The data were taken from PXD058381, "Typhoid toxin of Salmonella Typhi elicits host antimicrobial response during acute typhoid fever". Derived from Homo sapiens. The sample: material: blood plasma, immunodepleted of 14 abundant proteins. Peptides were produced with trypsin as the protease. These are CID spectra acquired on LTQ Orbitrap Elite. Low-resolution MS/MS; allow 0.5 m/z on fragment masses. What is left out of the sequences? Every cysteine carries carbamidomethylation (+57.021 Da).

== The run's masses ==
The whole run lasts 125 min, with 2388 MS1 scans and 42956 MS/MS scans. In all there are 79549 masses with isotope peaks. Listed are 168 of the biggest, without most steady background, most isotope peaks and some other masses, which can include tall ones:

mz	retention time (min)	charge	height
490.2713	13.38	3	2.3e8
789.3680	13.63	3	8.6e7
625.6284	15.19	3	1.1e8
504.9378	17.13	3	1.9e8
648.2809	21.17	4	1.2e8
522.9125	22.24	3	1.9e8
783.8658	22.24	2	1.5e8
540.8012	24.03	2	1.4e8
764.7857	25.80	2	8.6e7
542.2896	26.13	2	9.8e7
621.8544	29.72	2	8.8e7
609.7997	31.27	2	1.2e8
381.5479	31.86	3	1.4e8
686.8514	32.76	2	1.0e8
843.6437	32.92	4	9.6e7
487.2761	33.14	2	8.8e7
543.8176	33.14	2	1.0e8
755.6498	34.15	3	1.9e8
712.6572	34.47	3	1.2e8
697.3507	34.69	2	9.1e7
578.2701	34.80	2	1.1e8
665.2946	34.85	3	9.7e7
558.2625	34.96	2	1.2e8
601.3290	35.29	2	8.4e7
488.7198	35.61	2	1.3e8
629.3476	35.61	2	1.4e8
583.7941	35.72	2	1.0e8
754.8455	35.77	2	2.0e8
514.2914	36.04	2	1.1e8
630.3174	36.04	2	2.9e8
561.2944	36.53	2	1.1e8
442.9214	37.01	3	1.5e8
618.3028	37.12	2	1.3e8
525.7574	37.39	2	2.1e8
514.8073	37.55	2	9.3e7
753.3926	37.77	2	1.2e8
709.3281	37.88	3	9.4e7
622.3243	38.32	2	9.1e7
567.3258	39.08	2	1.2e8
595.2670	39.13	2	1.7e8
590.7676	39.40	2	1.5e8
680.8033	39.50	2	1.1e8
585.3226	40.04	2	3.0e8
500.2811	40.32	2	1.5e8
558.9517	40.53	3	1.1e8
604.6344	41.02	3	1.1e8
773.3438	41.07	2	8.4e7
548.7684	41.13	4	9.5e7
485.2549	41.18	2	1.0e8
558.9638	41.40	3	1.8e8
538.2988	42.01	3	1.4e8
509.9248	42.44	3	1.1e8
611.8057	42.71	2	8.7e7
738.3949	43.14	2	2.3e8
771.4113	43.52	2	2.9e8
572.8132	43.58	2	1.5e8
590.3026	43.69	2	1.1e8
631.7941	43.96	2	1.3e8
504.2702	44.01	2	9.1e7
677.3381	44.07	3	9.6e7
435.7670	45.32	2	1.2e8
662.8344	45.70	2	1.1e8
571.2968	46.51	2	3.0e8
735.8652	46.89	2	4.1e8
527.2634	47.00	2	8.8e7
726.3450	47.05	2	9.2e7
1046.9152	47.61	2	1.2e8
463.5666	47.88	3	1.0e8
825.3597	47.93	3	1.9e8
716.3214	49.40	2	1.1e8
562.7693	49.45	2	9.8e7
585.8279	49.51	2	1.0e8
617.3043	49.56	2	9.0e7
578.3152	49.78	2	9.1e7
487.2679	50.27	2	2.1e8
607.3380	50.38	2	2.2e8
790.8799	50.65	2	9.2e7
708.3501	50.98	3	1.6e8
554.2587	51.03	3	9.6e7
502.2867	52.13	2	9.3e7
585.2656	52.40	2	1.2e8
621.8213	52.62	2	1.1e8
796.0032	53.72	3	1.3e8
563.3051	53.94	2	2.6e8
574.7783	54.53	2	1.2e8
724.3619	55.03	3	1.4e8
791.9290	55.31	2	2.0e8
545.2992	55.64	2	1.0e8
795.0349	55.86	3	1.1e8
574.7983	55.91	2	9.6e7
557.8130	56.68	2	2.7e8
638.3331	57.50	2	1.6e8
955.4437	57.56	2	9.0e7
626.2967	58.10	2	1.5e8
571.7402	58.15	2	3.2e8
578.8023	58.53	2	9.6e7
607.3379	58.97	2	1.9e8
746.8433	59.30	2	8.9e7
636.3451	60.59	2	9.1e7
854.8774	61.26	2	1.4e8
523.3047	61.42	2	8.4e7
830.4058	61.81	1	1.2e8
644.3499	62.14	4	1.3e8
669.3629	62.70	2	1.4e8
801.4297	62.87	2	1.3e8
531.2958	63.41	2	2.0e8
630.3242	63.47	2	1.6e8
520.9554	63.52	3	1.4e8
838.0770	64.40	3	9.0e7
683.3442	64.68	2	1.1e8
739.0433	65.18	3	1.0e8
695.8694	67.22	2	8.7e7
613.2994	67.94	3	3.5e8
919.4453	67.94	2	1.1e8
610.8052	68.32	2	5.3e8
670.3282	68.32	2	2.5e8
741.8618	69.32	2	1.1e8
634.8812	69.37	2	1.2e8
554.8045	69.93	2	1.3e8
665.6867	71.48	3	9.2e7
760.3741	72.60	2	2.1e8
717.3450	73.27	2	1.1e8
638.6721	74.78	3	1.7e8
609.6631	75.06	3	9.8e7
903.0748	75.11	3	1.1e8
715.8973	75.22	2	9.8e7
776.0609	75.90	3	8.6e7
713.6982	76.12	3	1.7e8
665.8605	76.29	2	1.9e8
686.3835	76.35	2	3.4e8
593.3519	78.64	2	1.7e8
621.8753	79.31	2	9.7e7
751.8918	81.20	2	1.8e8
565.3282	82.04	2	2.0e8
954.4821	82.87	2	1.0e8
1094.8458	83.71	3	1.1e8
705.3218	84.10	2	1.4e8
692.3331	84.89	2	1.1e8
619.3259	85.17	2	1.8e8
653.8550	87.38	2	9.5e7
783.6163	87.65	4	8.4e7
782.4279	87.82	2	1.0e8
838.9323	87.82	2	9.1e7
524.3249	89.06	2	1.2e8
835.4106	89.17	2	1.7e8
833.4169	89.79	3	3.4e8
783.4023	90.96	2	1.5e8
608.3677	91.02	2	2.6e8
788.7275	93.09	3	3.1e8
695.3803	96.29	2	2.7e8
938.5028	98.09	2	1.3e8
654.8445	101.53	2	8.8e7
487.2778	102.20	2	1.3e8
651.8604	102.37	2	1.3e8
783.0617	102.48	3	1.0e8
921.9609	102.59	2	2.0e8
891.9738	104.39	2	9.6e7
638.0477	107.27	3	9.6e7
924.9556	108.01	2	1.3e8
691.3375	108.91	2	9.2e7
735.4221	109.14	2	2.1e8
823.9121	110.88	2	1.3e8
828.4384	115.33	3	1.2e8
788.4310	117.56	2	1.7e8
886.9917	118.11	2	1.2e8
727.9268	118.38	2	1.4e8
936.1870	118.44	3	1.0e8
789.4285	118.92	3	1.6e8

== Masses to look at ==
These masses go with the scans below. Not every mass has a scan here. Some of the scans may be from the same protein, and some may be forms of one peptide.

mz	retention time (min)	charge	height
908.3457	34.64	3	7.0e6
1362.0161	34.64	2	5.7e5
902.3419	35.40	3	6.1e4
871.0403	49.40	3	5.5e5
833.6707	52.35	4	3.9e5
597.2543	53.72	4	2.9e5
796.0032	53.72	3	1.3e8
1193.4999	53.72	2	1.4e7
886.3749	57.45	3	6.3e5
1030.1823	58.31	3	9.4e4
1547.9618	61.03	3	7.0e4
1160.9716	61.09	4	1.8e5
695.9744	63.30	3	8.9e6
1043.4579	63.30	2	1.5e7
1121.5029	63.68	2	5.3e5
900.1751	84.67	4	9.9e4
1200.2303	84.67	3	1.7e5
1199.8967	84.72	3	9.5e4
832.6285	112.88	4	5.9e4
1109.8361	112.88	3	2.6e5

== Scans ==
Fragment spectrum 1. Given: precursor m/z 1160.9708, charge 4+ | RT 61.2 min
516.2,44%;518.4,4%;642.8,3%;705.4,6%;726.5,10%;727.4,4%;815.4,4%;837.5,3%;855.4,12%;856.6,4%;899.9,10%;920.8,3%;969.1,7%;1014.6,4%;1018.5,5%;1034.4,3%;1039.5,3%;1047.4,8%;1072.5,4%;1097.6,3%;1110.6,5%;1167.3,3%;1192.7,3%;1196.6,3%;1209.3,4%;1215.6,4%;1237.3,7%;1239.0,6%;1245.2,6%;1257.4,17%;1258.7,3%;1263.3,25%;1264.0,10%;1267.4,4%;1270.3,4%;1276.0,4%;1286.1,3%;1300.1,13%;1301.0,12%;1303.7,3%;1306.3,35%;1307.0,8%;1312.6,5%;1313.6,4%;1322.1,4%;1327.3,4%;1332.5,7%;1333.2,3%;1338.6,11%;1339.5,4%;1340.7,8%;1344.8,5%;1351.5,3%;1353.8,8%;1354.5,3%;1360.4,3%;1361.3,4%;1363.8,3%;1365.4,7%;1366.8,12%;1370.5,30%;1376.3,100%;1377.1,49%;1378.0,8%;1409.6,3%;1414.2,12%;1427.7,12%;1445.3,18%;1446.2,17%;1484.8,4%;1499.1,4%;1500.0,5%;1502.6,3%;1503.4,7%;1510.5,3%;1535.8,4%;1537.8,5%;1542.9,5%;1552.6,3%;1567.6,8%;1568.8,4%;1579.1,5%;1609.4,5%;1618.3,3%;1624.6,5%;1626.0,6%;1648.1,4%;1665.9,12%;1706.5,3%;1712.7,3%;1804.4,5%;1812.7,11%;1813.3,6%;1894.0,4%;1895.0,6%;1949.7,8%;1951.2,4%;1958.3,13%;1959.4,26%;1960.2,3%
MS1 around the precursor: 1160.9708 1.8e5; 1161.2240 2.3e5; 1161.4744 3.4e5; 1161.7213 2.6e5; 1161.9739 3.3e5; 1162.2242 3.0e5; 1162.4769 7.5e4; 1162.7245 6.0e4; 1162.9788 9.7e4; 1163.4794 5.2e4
Peaks accounted for:
516.2: y5
726.5: y7
727.4: y7 iso1
837.5: y8-H2O
855.4: y8
856.6: y8 iso1
1018.5: y9
1039.5: b9
1215.6: y11-H2O
1263.3: b32+++
1306.3: b33+++
1312.6: b11
1313.6: b11 iso1
1338.6: b34+++
1376.3: b35+++
1409.6: b12-H2O
1427.7: b12
1445.3: b25++
1484.8: b13
1502.6: b26++
1535.8: y26++
1567.6: b27++
1579.1: y27++
1624.6: b28++
1894.0: b32++
1949.7: b33-H2O++ or b33-NH3++
1958.3: b33++
Peptide: HLVCNGDQDCLDGSDEDDCEDVRAIDEDCSQYEPIPGSQK
Conf.: probable
Protein: Complement component C8 alpha chain (C8A, P07357)

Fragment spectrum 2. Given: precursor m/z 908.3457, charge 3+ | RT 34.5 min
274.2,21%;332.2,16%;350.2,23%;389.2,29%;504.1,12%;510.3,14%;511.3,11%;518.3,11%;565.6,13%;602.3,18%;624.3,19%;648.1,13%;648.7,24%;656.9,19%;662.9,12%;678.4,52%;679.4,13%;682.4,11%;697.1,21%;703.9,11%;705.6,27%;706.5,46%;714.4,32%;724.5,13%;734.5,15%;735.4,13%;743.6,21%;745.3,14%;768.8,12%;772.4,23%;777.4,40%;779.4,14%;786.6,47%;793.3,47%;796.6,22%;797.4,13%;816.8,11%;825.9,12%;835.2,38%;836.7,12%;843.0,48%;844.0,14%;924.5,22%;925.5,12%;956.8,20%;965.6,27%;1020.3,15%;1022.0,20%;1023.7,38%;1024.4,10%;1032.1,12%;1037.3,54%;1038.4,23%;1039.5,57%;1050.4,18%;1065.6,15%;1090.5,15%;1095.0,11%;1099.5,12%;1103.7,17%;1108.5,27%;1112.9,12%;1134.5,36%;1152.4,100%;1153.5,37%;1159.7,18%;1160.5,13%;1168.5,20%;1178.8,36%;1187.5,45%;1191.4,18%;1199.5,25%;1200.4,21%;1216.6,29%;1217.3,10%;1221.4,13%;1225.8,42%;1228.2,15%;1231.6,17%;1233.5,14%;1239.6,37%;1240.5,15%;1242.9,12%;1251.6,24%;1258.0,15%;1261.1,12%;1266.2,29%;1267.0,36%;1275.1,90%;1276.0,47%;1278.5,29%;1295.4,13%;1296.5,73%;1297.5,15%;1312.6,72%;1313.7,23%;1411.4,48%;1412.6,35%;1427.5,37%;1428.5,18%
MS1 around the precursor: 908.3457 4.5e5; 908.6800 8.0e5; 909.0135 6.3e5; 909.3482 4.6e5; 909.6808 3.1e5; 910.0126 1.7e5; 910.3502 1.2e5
Compared with scan 1, this peptide measures about 1917.84 Da lighter. The peaks in common include that scan's b9, b11 and b12.
Peaks accounted for:
274.2: y2
350.2: b3
389.2: y3
510.3: b4
518.3: y4
624.3: b5
648.7: y11++
656.9: b11++
678.4: y5
679.4: y5 iso1
706.5: y12++
714.4: b12++
786.6: b14++
793.3: y6
796.6: b7
797.4: b7 iso1
843.0: y14++
924.5: b8
925.5: b8 iso1
1022.0: y17++
1023.7: b18++
1037.3: y8
1038.4: y8 iso1
1039.5: b9
1050.4: y18++
1103.7: b19++
1152.4: y9
1153.5: y9 iso1
1187.5: y20++
1199.5: b10
1200.4: b10 iso1
1221.4: y10-H2O
1225.8: b21++
1239.6: y10
1240.5: y10 iso1
1275.1: b22++
1296.5: y11
1297.5: y11 iso1
1312.6: b11
1313.7: b11 iso1
1411.4: y12
1412.6: y12 iso1
1427.5: b12
1428.5: b12 iso1
Peptide: HLVCNGDQDCLDGSDEDDCEDVR
Conf.: confident
Protein: Complement component C8 alpha chain (C8A, P07357)

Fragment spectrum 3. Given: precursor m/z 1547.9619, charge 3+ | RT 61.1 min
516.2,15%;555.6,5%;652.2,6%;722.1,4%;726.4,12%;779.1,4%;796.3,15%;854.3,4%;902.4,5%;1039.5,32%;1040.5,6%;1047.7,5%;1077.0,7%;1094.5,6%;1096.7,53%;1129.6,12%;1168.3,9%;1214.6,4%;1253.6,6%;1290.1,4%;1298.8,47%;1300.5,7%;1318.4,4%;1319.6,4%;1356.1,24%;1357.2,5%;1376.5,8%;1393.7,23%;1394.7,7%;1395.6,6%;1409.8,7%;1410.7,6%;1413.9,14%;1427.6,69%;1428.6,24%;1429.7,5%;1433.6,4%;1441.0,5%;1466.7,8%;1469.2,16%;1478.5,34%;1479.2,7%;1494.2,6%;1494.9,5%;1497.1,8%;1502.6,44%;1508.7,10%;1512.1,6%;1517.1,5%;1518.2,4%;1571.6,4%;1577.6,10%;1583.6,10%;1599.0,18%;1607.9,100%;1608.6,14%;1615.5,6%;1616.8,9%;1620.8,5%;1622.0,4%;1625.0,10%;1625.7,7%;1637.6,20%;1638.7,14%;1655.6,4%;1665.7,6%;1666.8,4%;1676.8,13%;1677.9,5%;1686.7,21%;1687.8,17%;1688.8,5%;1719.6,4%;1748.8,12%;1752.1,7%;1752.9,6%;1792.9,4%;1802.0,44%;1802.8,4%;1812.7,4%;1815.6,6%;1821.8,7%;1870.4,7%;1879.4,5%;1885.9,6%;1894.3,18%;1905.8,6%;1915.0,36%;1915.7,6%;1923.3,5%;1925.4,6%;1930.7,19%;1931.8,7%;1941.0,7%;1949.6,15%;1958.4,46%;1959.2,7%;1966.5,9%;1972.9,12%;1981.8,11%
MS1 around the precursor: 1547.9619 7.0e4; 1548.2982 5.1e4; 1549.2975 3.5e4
Peaks accounted for:
516.2: y5
726.4: y7
796.3: b7
1039.5: b9
1040.5: b9 iso1
1096.7: y19++
1129.6: y10-NH3
1168.3: b20++
1298.8: y22++
1356.1: y23++
1376.5: y12-NH3
1393.7: y12
1394.7: y12 iso1
1413.9: y24++
1427.6: b12
1428.6: b12 iso1
1469.2: y25-H2O++
1478.5: y25++
1502.6: b26++
1508.7: y13
1571.6: b14
1607.9: y28++
1620.8: y14-NH3
1622.0: y14-NH3 iso1
1625.0: b28++
1637.6: y14
1638.7: y14 iso1
1686.7: b15
1687.8: b15 iso1
1802.0: y31++
1815.6: b16
1923.3: y33++
1930.7: b17
1931.8: b17 iso1
1958.4: b33++
Peptide: HLVCNGDQDCLDGSDEDDCEDVRAIDEDCSQYEPIPGSQK isolated at M+1
Conf.: likely
Protein: Complement component C8 alpha chain (C8A, P07357), if the peptide is right

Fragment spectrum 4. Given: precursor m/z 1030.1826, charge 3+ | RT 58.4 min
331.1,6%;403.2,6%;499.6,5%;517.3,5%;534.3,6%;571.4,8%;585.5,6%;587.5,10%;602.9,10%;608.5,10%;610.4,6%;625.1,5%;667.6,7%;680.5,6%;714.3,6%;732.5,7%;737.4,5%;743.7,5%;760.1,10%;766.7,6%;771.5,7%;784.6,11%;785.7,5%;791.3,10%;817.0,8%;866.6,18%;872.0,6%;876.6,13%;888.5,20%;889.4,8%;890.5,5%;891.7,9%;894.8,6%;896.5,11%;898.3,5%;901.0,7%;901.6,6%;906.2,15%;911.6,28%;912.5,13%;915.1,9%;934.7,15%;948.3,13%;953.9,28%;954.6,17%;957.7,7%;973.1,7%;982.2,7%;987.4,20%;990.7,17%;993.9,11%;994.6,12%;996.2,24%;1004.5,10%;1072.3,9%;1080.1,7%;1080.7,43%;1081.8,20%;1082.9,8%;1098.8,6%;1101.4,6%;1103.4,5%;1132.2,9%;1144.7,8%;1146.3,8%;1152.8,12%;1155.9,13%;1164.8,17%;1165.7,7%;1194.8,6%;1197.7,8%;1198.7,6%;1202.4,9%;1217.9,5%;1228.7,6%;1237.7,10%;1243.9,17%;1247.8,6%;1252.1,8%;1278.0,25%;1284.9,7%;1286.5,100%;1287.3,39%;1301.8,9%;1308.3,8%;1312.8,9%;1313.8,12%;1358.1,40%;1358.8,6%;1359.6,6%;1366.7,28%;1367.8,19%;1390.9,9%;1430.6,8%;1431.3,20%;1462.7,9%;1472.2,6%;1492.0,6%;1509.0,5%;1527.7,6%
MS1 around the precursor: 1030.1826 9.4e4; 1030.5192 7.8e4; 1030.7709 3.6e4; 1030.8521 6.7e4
Peaks accounted for:
517.3: b4
784.6: y6
785.7: y6 iso1
817.0: b14++
866.6: b15++
888.5: y15++
994.6: y17++
996.2: b17-H2O++
1080.7: y9
1081.8: y9 iso1
1155.9: y20-H2O++
1164.8: y20++
1243.9: y10
1252.1: b22++
1286.5: y22++
1313.8: b11
1358.1: y11
1366.7: y23++
Peptide: EVKCPFPSRPDN(deam)GFVNYPAKPTLYYK
Conf.: likely
Other possibilities: EVKCPFPSRPDNGFVN(deam)YPAKPTLYYK (unlikely)
Protein: Beta-2-glycoprotein 1 (APOH, P02749), if the peptide is right

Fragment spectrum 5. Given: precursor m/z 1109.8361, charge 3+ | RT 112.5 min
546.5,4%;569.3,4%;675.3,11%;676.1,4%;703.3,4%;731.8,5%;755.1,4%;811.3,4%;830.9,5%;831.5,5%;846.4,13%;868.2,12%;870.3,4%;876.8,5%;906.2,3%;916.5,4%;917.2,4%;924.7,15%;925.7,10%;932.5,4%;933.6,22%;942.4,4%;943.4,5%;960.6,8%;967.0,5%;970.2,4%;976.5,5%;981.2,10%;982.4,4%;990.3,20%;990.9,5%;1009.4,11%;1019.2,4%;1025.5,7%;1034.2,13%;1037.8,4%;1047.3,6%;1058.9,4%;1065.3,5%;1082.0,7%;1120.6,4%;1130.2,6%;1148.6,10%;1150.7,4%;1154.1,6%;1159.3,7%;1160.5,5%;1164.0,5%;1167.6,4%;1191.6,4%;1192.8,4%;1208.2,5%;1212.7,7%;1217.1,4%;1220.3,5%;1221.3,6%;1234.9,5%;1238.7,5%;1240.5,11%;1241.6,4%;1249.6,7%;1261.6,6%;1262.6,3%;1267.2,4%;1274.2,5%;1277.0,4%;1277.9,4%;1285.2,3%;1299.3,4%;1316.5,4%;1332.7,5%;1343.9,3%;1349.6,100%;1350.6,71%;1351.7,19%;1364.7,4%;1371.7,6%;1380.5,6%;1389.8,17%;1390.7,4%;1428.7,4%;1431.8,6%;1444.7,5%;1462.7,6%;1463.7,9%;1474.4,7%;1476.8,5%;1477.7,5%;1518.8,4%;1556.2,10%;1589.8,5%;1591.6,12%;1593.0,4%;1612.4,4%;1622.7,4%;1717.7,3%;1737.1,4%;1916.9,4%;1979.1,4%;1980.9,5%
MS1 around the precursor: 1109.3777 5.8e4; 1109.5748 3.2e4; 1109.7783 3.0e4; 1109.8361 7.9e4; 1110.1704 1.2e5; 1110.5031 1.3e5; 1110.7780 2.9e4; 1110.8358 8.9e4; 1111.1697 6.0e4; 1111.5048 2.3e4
Peaks accounted for:
675.3: y11++
831.5: b7
846.4: y7
924.7: b16-H2O++
933.6: b16++
960.6: b8
970.2: y16++
981.2: b17-H2O++
990.3: b17++
1009.4: y8
1034.2: y17++
1148.6: b10
1240.5: y21-H2O++ or y21-NH3++
1261.6: b11
1262.6: b11 iso1
1349.6: y11
1350.6: y11 iso1
1389.8: b12
1390.7: b12 iso1
1428.7: y24++
1444.7: y12-H2O
1462.7: y12
1476.8: b13
1477.7: b13 iso1
1589.8: b14
1591.6: y13 or b27++
1979.1: b17
Peptide: KDDIMLDEGMLQSLM(ox)ELPDQYNYGMYAK
Conf.: confident
Protein: Complement component C8 alpha chain (C8A, P07357)

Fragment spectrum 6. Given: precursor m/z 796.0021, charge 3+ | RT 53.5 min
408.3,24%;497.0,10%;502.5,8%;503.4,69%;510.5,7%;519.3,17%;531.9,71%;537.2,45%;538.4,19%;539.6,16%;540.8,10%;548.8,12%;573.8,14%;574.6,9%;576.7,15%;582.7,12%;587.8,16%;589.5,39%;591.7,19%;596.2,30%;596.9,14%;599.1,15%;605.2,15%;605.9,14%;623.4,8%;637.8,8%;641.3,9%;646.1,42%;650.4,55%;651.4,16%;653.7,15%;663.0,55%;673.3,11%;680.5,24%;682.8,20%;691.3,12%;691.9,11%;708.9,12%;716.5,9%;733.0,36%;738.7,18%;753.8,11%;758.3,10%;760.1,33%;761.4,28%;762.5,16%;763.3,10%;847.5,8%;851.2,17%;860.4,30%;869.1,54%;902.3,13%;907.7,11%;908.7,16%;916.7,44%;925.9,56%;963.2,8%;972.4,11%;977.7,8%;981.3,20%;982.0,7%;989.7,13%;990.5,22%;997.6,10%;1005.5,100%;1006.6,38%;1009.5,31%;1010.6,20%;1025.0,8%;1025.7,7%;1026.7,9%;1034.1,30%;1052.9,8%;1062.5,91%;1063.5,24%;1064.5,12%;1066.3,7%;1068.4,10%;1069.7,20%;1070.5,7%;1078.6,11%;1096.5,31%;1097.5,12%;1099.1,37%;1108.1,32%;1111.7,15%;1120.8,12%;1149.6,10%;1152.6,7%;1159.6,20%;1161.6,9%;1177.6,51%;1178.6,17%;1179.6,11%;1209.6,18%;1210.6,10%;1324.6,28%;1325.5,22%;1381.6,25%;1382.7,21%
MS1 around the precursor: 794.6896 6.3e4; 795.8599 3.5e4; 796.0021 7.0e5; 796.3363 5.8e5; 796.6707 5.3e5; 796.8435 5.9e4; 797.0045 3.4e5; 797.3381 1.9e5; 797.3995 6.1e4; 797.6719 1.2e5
Peaks accounted for:
408.3: y3
503.4: y8++
519.3: b5-H2O or y4-H2O
531.9: y9++
537.2: y4 or b5
548.8: b10++
589.5: y10++
605.2: b11++
646.1: y11++
650.4: y5
651.4: y5 iso1
663.0: b12++
691.3: b13++
869.1: b16++
1005.5: y8
1006.6: y8 iso1
1009.5: b9
1010.6: b9 iso1
1025.0: y18-H2O++
1034.1: y18++
1062.5: y9
1063.5: y9 iso1
1096.5: b10
1097.5: b10 iso1
1120.8: b20++
1177.6: y10
1178.6: y10 iso1
1209.6: b11
1210.6: b11 iso1
1324.6: b12
1325.5: b12 iso1
1381.6: b13
1382.7: b13 iso1
Peptide: ATFGCHDGYSLDGPEEIECTK
Conf.: confident
Protein: Beta-2-glycoprotein 1 (APOH, P02749)

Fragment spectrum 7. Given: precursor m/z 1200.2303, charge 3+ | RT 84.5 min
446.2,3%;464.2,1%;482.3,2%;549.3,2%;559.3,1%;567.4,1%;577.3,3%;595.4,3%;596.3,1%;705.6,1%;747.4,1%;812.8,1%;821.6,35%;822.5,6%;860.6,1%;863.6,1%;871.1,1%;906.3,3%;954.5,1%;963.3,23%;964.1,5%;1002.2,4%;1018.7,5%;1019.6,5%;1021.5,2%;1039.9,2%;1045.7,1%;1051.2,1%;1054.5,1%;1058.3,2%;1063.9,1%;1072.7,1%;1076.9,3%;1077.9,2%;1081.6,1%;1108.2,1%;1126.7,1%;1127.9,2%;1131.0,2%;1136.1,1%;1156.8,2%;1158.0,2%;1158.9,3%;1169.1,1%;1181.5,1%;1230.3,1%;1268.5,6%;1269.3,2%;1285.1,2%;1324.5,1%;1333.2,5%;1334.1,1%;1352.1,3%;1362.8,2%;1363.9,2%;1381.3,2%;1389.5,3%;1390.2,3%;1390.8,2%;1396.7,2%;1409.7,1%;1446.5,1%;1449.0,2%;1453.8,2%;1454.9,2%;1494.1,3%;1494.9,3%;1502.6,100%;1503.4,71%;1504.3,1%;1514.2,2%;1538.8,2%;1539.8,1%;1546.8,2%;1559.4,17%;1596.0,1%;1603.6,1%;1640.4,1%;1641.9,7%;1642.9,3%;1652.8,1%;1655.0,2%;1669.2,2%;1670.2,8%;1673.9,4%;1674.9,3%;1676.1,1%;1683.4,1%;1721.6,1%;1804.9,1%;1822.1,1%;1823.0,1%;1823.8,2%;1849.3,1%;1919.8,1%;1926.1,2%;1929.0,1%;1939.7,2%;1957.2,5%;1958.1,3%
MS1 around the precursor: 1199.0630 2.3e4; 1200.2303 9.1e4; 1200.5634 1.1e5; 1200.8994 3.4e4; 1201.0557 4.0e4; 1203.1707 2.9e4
Peaks accounted for:
595.4: b5
596.3: b5 iso1
821.6: b7 or y14++
963.3: y17++
1018.7: y18-H2O++
1019.6: y9
1158.9: y20++
1333.2: y23++
1502.6: y26++
1559.4: y27++
1641.9: y14
1642.9: y14 iso1
1674.9: b14
1676.1: b14 iso1
Peptide: TCGYIPELEYGYVQ(deam)PSVPPYQHGVSVEVNCR
Conf.: possible
Other possibilities: TCGYIPELEYGYVQPSVPPYQHGVSVEVNCR isolated at M+1 (unlikely); TCGYIPELEYGYVQPSVPPYQ(deam)HGVSVEVNCR (unlikely)
Protein: Complement factor H-related protein 5 (CFHR5, Q9BXR6)

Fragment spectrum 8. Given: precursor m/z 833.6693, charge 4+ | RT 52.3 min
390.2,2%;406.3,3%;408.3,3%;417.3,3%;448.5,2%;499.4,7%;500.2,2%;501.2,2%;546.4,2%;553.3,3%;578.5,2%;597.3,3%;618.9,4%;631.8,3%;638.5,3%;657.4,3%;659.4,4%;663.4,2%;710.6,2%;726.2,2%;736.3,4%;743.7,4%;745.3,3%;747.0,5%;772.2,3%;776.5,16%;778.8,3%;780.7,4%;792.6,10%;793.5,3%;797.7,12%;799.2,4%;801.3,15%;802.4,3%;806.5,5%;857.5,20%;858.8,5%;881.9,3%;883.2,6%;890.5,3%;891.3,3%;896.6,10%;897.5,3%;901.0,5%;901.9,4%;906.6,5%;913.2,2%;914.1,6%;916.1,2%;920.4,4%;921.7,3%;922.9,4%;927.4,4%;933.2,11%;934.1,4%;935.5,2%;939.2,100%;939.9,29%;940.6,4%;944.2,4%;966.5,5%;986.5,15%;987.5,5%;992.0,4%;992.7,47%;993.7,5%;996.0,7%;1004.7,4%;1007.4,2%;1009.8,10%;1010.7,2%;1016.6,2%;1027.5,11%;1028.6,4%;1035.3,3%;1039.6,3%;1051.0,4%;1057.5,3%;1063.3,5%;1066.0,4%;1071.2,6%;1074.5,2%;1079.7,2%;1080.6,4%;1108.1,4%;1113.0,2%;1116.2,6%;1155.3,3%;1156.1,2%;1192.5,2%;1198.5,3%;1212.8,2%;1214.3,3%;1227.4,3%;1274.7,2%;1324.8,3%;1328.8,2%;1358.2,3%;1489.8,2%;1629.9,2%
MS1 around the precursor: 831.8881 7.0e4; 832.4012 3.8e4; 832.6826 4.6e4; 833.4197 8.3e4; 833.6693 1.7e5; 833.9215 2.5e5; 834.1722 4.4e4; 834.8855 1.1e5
Peaks accounted for:
390.2: y3
553.3: y4
801.3: b21+++ or y13++
933.2: y24-H2O+++ or y24-NH3+++
939.2: y24+++
986.5: y25-H2O+++ or y25-NH3+++
1009.8: y17++
1027.5: y8
1028.6: y8 iso1
1198.5: b10
Peptide: EVKCPFPSRPDNGFVNYPAKPTLYYKDK isolated at M+1
Conf.: possible
Other possibilities: EVKCPFPSRPDN(deam)GFVNYPAKPTLYYKDK (unlikely); EVKCPFPSRPDNGFVN(deam)YPAKPTLYYKDK (unlikely)
Protein: Beta-2-glycoprotein 1 (APOH, P02749), if the peptide is right

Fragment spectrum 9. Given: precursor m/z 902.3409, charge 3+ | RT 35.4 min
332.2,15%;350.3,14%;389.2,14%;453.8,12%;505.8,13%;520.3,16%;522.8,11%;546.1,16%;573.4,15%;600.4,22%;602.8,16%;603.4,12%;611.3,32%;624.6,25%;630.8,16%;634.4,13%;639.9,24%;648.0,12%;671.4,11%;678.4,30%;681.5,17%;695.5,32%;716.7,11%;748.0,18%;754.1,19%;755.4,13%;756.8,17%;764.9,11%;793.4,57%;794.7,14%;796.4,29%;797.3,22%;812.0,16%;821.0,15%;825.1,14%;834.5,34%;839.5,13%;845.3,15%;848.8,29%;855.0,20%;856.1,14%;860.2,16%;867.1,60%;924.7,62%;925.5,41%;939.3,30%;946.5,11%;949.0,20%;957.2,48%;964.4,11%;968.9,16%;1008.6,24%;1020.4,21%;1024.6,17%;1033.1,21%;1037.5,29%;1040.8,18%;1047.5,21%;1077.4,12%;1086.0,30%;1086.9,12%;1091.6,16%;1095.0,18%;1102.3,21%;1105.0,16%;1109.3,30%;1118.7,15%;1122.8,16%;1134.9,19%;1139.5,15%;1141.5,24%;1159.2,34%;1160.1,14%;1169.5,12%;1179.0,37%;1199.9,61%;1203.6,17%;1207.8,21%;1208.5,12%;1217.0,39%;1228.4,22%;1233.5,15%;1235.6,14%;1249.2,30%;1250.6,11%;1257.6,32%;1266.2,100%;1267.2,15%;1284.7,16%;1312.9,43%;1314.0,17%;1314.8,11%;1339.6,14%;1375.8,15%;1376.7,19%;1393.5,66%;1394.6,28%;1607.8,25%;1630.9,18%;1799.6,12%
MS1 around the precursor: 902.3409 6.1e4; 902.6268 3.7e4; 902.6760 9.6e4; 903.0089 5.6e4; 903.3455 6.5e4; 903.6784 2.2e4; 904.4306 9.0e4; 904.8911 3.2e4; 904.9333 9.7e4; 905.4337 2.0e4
Compared with scan 2, this peptide measures about 18.01 Da lighter. Shared peaks include that scan's b3, b7, b8, b11, y3, y5, y6 and y8. Shifted by that mass, divided by the ion's charge: that scan's b22++ to 1266.2, y11++ to 639.9, y12 to 1393.5.
Peaks accounted for:
350.3: b3
389.2: y3
520.3: b9++
600.4: b10++
611.3: y10++
639.9: y11++
648.0: b11-H2O++
678.4: y5
681.5: b6
754.1: y13++
793.4: y6
796.4: b7
924.7: b8
925.5: b8 iso1
957.2: b17++
1037.5: y8
1159.2: b20++
1203.6: y10-H2O
1228.4: y21++
1266.2: b22++
1284.7: y22++
1312.9: b11
1314.0: b11 iso1
1393.5: y12
1394.6: y12 iso1
Peptide: HLVCNGDQDCLDGSD(-h2o)EDDCEDVR
Conf.: likely
Other possibilities: HLVCNGDQDCLD(-h2o)GSDEDDCEDVR (unlikely); HLVCNGDQDCLDGS(-h2o)DEDDCEDVR (unlikely)
Protein: Complement component C8 alpha chain (C8A, P07357)

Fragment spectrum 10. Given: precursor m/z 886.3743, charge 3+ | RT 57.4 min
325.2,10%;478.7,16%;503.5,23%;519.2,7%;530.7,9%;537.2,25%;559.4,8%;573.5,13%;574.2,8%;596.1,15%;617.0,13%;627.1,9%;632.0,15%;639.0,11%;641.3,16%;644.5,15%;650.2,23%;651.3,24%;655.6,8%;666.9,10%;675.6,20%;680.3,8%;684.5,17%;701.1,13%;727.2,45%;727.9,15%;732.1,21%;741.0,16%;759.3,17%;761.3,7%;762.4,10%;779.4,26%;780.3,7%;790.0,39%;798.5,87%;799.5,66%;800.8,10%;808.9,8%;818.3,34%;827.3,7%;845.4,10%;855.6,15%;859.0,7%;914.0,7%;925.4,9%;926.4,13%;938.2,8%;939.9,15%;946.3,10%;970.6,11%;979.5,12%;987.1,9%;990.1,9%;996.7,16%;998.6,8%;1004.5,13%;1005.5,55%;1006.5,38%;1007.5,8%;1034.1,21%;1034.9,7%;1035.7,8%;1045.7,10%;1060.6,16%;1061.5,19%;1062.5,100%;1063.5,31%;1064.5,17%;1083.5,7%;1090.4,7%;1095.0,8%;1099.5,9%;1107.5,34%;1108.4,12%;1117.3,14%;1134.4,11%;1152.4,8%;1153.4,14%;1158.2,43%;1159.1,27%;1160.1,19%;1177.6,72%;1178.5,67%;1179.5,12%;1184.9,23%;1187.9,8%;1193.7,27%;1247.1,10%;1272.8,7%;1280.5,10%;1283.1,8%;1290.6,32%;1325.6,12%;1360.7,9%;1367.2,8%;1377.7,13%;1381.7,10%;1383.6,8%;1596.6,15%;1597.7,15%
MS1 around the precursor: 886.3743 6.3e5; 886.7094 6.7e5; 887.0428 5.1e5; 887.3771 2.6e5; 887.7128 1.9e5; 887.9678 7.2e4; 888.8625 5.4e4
Peaks accounted for:
503.5: y8++
519.2: y4-H2O
530.7: b9++
537.2: y4
559.4: b10++
632.0: b11-H2O++
650.2: y5
684.5: b12++
741.0: b13++
761.3: y6-H2O
779.4: y6
798.5: b14++
818.3: b15-H2O++ or b15-NH3++
925.4: y16++
939.9: b17++
1004.5: b18++
1005.5: y8
1006.5: y8 iso1
1034.1: y18++
1062.5: y9
1063.5: y9 iso1
1099.5: b10-H2O
1107.5: y19++
1158.2: y20++
1177.6: y10
1178.5: y10 iso1
1193.7: y21++
1247.1: b22-H2O++
1280.5: b11
1290.6: y11
1360.7: y12-NH3
1377.7: y12
Peptide: DK(fo)ATFGCHDGYSLDGPEEIECTK
Conf.: possible
Other possibilities: (fo)-DKATFGCHDGYSLDGPEEIECTK (unlikely)
Protein: Beta-2-glycoprotein 1 (APOH, P02749), if the peptide is right

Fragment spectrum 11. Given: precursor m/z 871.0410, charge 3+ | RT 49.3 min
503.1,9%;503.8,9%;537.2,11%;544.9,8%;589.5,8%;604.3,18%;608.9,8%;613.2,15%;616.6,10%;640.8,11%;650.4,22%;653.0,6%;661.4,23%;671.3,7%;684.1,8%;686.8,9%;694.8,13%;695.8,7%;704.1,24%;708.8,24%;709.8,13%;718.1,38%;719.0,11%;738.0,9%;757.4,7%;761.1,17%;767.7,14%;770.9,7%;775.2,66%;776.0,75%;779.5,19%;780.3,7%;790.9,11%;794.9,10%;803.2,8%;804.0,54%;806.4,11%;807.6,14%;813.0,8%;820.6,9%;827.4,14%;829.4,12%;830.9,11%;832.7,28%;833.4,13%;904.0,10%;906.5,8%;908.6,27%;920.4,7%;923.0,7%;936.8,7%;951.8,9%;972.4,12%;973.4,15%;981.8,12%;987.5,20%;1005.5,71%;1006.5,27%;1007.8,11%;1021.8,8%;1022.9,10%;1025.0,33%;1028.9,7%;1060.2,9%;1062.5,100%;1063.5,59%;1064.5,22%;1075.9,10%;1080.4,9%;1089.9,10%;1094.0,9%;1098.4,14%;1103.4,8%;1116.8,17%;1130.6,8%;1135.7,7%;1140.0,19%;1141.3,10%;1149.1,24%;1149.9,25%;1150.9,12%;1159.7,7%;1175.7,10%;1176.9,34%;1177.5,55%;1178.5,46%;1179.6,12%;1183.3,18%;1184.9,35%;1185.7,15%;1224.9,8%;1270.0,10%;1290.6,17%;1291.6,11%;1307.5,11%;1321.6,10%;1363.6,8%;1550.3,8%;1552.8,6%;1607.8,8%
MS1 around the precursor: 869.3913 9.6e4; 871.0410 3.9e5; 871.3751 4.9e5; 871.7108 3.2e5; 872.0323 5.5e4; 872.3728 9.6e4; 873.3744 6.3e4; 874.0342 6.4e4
Against scan 6, this peptide measures about 225.12 Da heavier. Shared peaks include scan 6's y5, y8, y9, y10 and y10++. Shifted by that mass, divided by the ion's charge: that scan's b10 to 1321.6 (b12 here), b10++ to 661.4 (b12++ here), b11++ to 718.1 (b13++ here), b12++ to 775.2 (b14++ here), b13++ to 804.0 (b15++ here).
Peaks accounted for:
537.2: y4
589.5: y10++
650.4: y5
661.4: b12++
718.1: b13++
770.9: y13++
775.2: b14++
779.5: y6
804.0: b15++
987.5: y8-H2O or y17-H2O++
1005.5: y8
1006.5: y8 iso1
1025.0: y18++
1062.5: y9
1063.5: y9 iso1
1098.4: y19++
1149.1: y20++
1159.7: y10-H2O
1177.5: y10
1178.5: y10 iso1
1184.9: y21++
1290.6: y11
1291.6: y11 iso1
1321.6: b12
Peptide: DKATFGCHD(-h2o)GYSLDGPEEIECTK
Conf.: likely
Other possibilities: DKATFGCHDGYS(-h2o)LDGPEEIECTK (unlikely)
Protein: Beta-2-glycoprotein 1 (APOH, P02749)

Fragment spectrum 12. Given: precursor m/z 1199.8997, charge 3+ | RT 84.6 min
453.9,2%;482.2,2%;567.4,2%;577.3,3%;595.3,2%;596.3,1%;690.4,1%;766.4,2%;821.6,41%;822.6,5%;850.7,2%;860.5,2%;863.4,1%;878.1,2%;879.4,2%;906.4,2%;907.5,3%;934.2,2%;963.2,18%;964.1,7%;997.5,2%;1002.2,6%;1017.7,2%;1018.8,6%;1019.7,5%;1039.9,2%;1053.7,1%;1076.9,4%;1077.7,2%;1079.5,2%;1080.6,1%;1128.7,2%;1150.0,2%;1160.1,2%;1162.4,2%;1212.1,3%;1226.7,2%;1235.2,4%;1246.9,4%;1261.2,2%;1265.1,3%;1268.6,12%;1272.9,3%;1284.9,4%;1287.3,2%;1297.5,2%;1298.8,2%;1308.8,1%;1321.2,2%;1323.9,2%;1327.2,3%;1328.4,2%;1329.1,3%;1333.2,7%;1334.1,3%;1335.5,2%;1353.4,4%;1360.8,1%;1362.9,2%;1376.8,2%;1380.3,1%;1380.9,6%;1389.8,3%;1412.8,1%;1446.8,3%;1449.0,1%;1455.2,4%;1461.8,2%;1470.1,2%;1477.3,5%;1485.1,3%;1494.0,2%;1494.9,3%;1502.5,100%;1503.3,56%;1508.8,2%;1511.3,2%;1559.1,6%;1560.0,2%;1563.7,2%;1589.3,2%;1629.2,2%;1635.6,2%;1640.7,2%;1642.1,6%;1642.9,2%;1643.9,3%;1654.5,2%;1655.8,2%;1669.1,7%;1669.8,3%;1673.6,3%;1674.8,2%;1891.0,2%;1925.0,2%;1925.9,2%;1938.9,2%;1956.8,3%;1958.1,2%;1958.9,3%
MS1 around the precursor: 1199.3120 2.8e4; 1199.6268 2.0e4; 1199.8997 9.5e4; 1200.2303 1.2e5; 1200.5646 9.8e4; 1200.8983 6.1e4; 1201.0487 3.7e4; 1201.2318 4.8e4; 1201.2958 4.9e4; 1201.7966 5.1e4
Peaks accounted for:
821.6: b7
822.6: b7 iso1
963.2: y17++
1268.6: y22++
1284.9: y11
1446.8: b12
1502.5: y26++
1559.1: y27++
1642.1: y14
1642.9: y14 iso1
1669.1: y29++
1925.0: y17
1925.9: y17 iso1
Peptide: TCGYIPELEYGYVQPSVPPYQHGVSVEVNCR
Conf.: probable
Protein: Complement factor H-related protein 5 (CFHR5, Q9BXR6)

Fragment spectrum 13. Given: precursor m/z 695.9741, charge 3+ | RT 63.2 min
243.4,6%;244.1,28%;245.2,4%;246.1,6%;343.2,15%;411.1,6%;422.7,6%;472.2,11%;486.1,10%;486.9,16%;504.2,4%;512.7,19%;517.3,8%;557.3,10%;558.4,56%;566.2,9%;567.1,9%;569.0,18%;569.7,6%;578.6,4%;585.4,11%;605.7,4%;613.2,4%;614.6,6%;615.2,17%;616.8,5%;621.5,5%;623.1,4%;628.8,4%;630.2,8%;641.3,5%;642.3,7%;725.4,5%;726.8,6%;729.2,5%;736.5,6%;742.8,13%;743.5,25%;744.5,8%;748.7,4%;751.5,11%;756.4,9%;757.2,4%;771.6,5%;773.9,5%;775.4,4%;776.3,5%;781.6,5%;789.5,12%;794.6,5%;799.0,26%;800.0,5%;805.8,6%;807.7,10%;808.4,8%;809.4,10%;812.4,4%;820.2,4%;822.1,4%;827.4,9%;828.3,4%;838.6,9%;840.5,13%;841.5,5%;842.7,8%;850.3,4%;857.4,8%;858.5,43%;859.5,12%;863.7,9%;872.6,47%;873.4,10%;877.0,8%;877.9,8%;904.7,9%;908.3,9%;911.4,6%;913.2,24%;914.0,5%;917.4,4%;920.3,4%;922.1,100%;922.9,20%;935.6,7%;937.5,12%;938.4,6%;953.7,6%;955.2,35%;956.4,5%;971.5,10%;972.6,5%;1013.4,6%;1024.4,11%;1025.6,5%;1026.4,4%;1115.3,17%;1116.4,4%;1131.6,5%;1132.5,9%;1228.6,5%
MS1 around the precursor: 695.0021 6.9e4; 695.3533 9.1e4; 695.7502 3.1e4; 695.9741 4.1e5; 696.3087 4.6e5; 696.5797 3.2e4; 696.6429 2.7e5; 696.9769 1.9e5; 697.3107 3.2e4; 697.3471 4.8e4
Peaks accounted for:
244.1: y2
343.2: y3
411.1: b3
472.2: y4
486.1: y9++
557.3: y10-H2O++
558.4: b9++
566.2: y10++
585.4: y5
641.3: b5
725.4: y7-H2O
743.5: y7
744.5: y7 iso1
751.5: b13++
756.4: b6
757.2: b6 iso1
799.0: b14-H2O++
807.7: b14++
809.4: b7-H2O
827.4: b7
828.3: b7 iso1
838.6: y15++
840.5: y8-H2O
858.5: y8
859.5: y8 iso1
872.6: b15++
922.1: b16++
955.2: b8
956.4: b8 iso1
971.5: y9
972.6: y9 iso1
1115.3: b9
1116.4: b9 iso1
1131.6: y10
Peptide: CSYTEDAQCIDGTIEVPK
Conf.: confident
Protein: Beta-2-glycoprotein 1 (APOH, P02749)

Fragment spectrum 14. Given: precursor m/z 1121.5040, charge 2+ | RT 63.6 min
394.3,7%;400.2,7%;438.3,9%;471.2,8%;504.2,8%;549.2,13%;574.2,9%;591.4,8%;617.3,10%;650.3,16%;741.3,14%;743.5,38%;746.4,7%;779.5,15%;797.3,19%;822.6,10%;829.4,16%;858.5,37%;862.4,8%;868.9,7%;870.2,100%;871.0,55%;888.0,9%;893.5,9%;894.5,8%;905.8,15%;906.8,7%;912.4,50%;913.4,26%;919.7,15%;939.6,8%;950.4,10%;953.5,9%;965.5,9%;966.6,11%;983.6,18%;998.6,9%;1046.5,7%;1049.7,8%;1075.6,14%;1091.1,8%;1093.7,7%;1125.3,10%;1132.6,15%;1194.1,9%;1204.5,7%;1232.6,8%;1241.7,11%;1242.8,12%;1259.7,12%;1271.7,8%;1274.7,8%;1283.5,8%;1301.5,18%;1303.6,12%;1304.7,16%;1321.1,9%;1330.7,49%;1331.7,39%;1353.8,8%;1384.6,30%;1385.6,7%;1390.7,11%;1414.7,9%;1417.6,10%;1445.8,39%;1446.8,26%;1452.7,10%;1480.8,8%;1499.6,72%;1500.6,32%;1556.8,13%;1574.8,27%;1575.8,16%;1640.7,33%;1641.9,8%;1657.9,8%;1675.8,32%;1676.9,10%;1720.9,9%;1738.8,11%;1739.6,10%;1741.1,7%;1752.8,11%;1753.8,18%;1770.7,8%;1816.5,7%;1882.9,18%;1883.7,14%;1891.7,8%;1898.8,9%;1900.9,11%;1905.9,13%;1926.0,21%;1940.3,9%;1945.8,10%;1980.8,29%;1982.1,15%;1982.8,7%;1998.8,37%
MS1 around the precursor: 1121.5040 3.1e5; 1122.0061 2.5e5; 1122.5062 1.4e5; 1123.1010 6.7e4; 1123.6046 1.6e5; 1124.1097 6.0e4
Relative to scan 13, this peptide measures about 156.09 Da heavier. The peaks in common include that scan's y7 and y8. Shifted by that mass, divided by the ion's charge: that scan's b5 to 797.3 (b6 here), b6 to 912.4 (b7 here), b15++ to 950.4 (b16++ here).
Peaks accounted for:
549.2: b4-H2O
650.3: b5-H2O
743.5: y7
797.3: b6
829.4: b14++ or y15-H2O++
858.5: y8
912.4: b7
913.4: b7 iso1
950.4: b16++
965.5: b8-H2O
1093.7: b9-H2O
1241.7: y11-H2O
1259.7: y11
1330.7: y12
1331.7: y12 iso1
1384.6: b11
1385.6: b11 iso1
1445.8: y13
1446.8: y13 iso1
1499.6: b12
1500.6: b12 iso1
1556.8: y14-H2O or b13
1574.8: y14
1575.8: y14 iso1
1657.9: y15-H2O
1675.8: y15
1676.9: y15 iso1
1752.8: b15-H2O
1753.8: b15-NH3
1770.7: b15
1926.0: y17
1980.8: b17-H2O
1998.8: b17
Peptide: (fo)-KCSYTEDAQCIDGTIEVPK
Conf.: possible
Other possibilities: K(fo)CSYTEDAQCIDGTIEVPK (unlikely); KCS(fo)YTEDAQCIDGTIEVPK (unlikely)
Protein: Beta-2-glycoprotein 1 (APOH, P02749)

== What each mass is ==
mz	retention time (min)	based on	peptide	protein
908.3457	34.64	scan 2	HLVCNGDQDCLDGSDEDDCEDVR	C8A
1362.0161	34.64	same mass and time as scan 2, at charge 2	HLVCNGDQDCLDGSDEDDCEDVR	C8A
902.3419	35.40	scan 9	HLVCNGDQDCLDGSD(-h2o)EDDCEDVR (site uncertain)	C8A
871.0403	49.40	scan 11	DKATFGCHD(-h2o)GYSLDGPEEIECTK (site uncertain)	APOH
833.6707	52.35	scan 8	EVKCPFPSRPDNGFVNYPAKPTLYYKDK isolated at M+1 (uncertain)	APOH, if the peptide is right
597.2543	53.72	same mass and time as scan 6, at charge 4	ATFGCHDGYSLDGPEEIECTK	APOH
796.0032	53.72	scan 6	ATFGCHDGYSLDGPEEIECTK	APOH
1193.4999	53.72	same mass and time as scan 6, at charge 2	ATFGCHDGYSLDGPEEIECTK	APOH
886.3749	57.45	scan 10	DK(fo)ATFGCHDGYSLDGPEEIECTK (only a guess)	APOH, if the peptide is right
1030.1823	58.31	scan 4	EVKCPFPSRPDN(deam)GFVNYPAKPTLYYK (uncertain)	APOH, if the peptide is right
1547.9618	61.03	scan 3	HLVCNGDQDCLDGSDEDDCEDVRAIDEDCSQYEPIPGSQK isolated at M+1 (uncertain)	C8A, if the peptide is right
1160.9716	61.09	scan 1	HLVCNGDQDCLDGSDEDDCEDVRAIDEDCSQYEPIPGSQK	C8A
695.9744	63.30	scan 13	CSYTEDAQCIDGTIEVPK	APOH
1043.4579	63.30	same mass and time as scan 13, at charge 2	CSYTEDAQCIDGTIEVPK	APOH
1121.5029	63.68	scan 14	(fo)-KCSYTEDAQCIDGTIEVPK (site uncertain)	APOH
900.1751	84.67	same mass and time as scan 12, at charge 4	TCGYIPELEYGYVQPSVPPYQHGVSVEVNCR	CFHR5
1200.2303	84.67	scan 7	TCGYIPELEYGYVQ(deam)PSVPPYQHGVSVEVNCR (modification uncertain)	CFHR5
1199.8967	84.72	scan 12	TCGYIPELEYGYVQPSVPPYQHGVSVEVNCR	CFHR5
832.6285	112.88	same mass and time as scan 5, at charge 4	KDDIMLDEGMLQSLM(ox)ELPDQYNYGMYAK	C8A
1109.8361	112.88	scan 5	KDDIMLDEGMLQSLM(ox)ELPDQYNYGMYAK	C8A

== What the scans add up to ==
- Scans 1, 2, 5 and 9: 3 peptides of Complement component C8 alpha chain (C8A, P07357). These scans cover residues 112-151 and 305-332 of its 584 residues. Scan 3 may belong here too.
- Scans 6, 11, 13 and 14: 4 peptides of Beta-2-glycoprotein 1 (APOH, P02749). These scans cover residues 228-250 and 306-324 of its 345 residues. Scans 4, 8 and 10 may belong here too.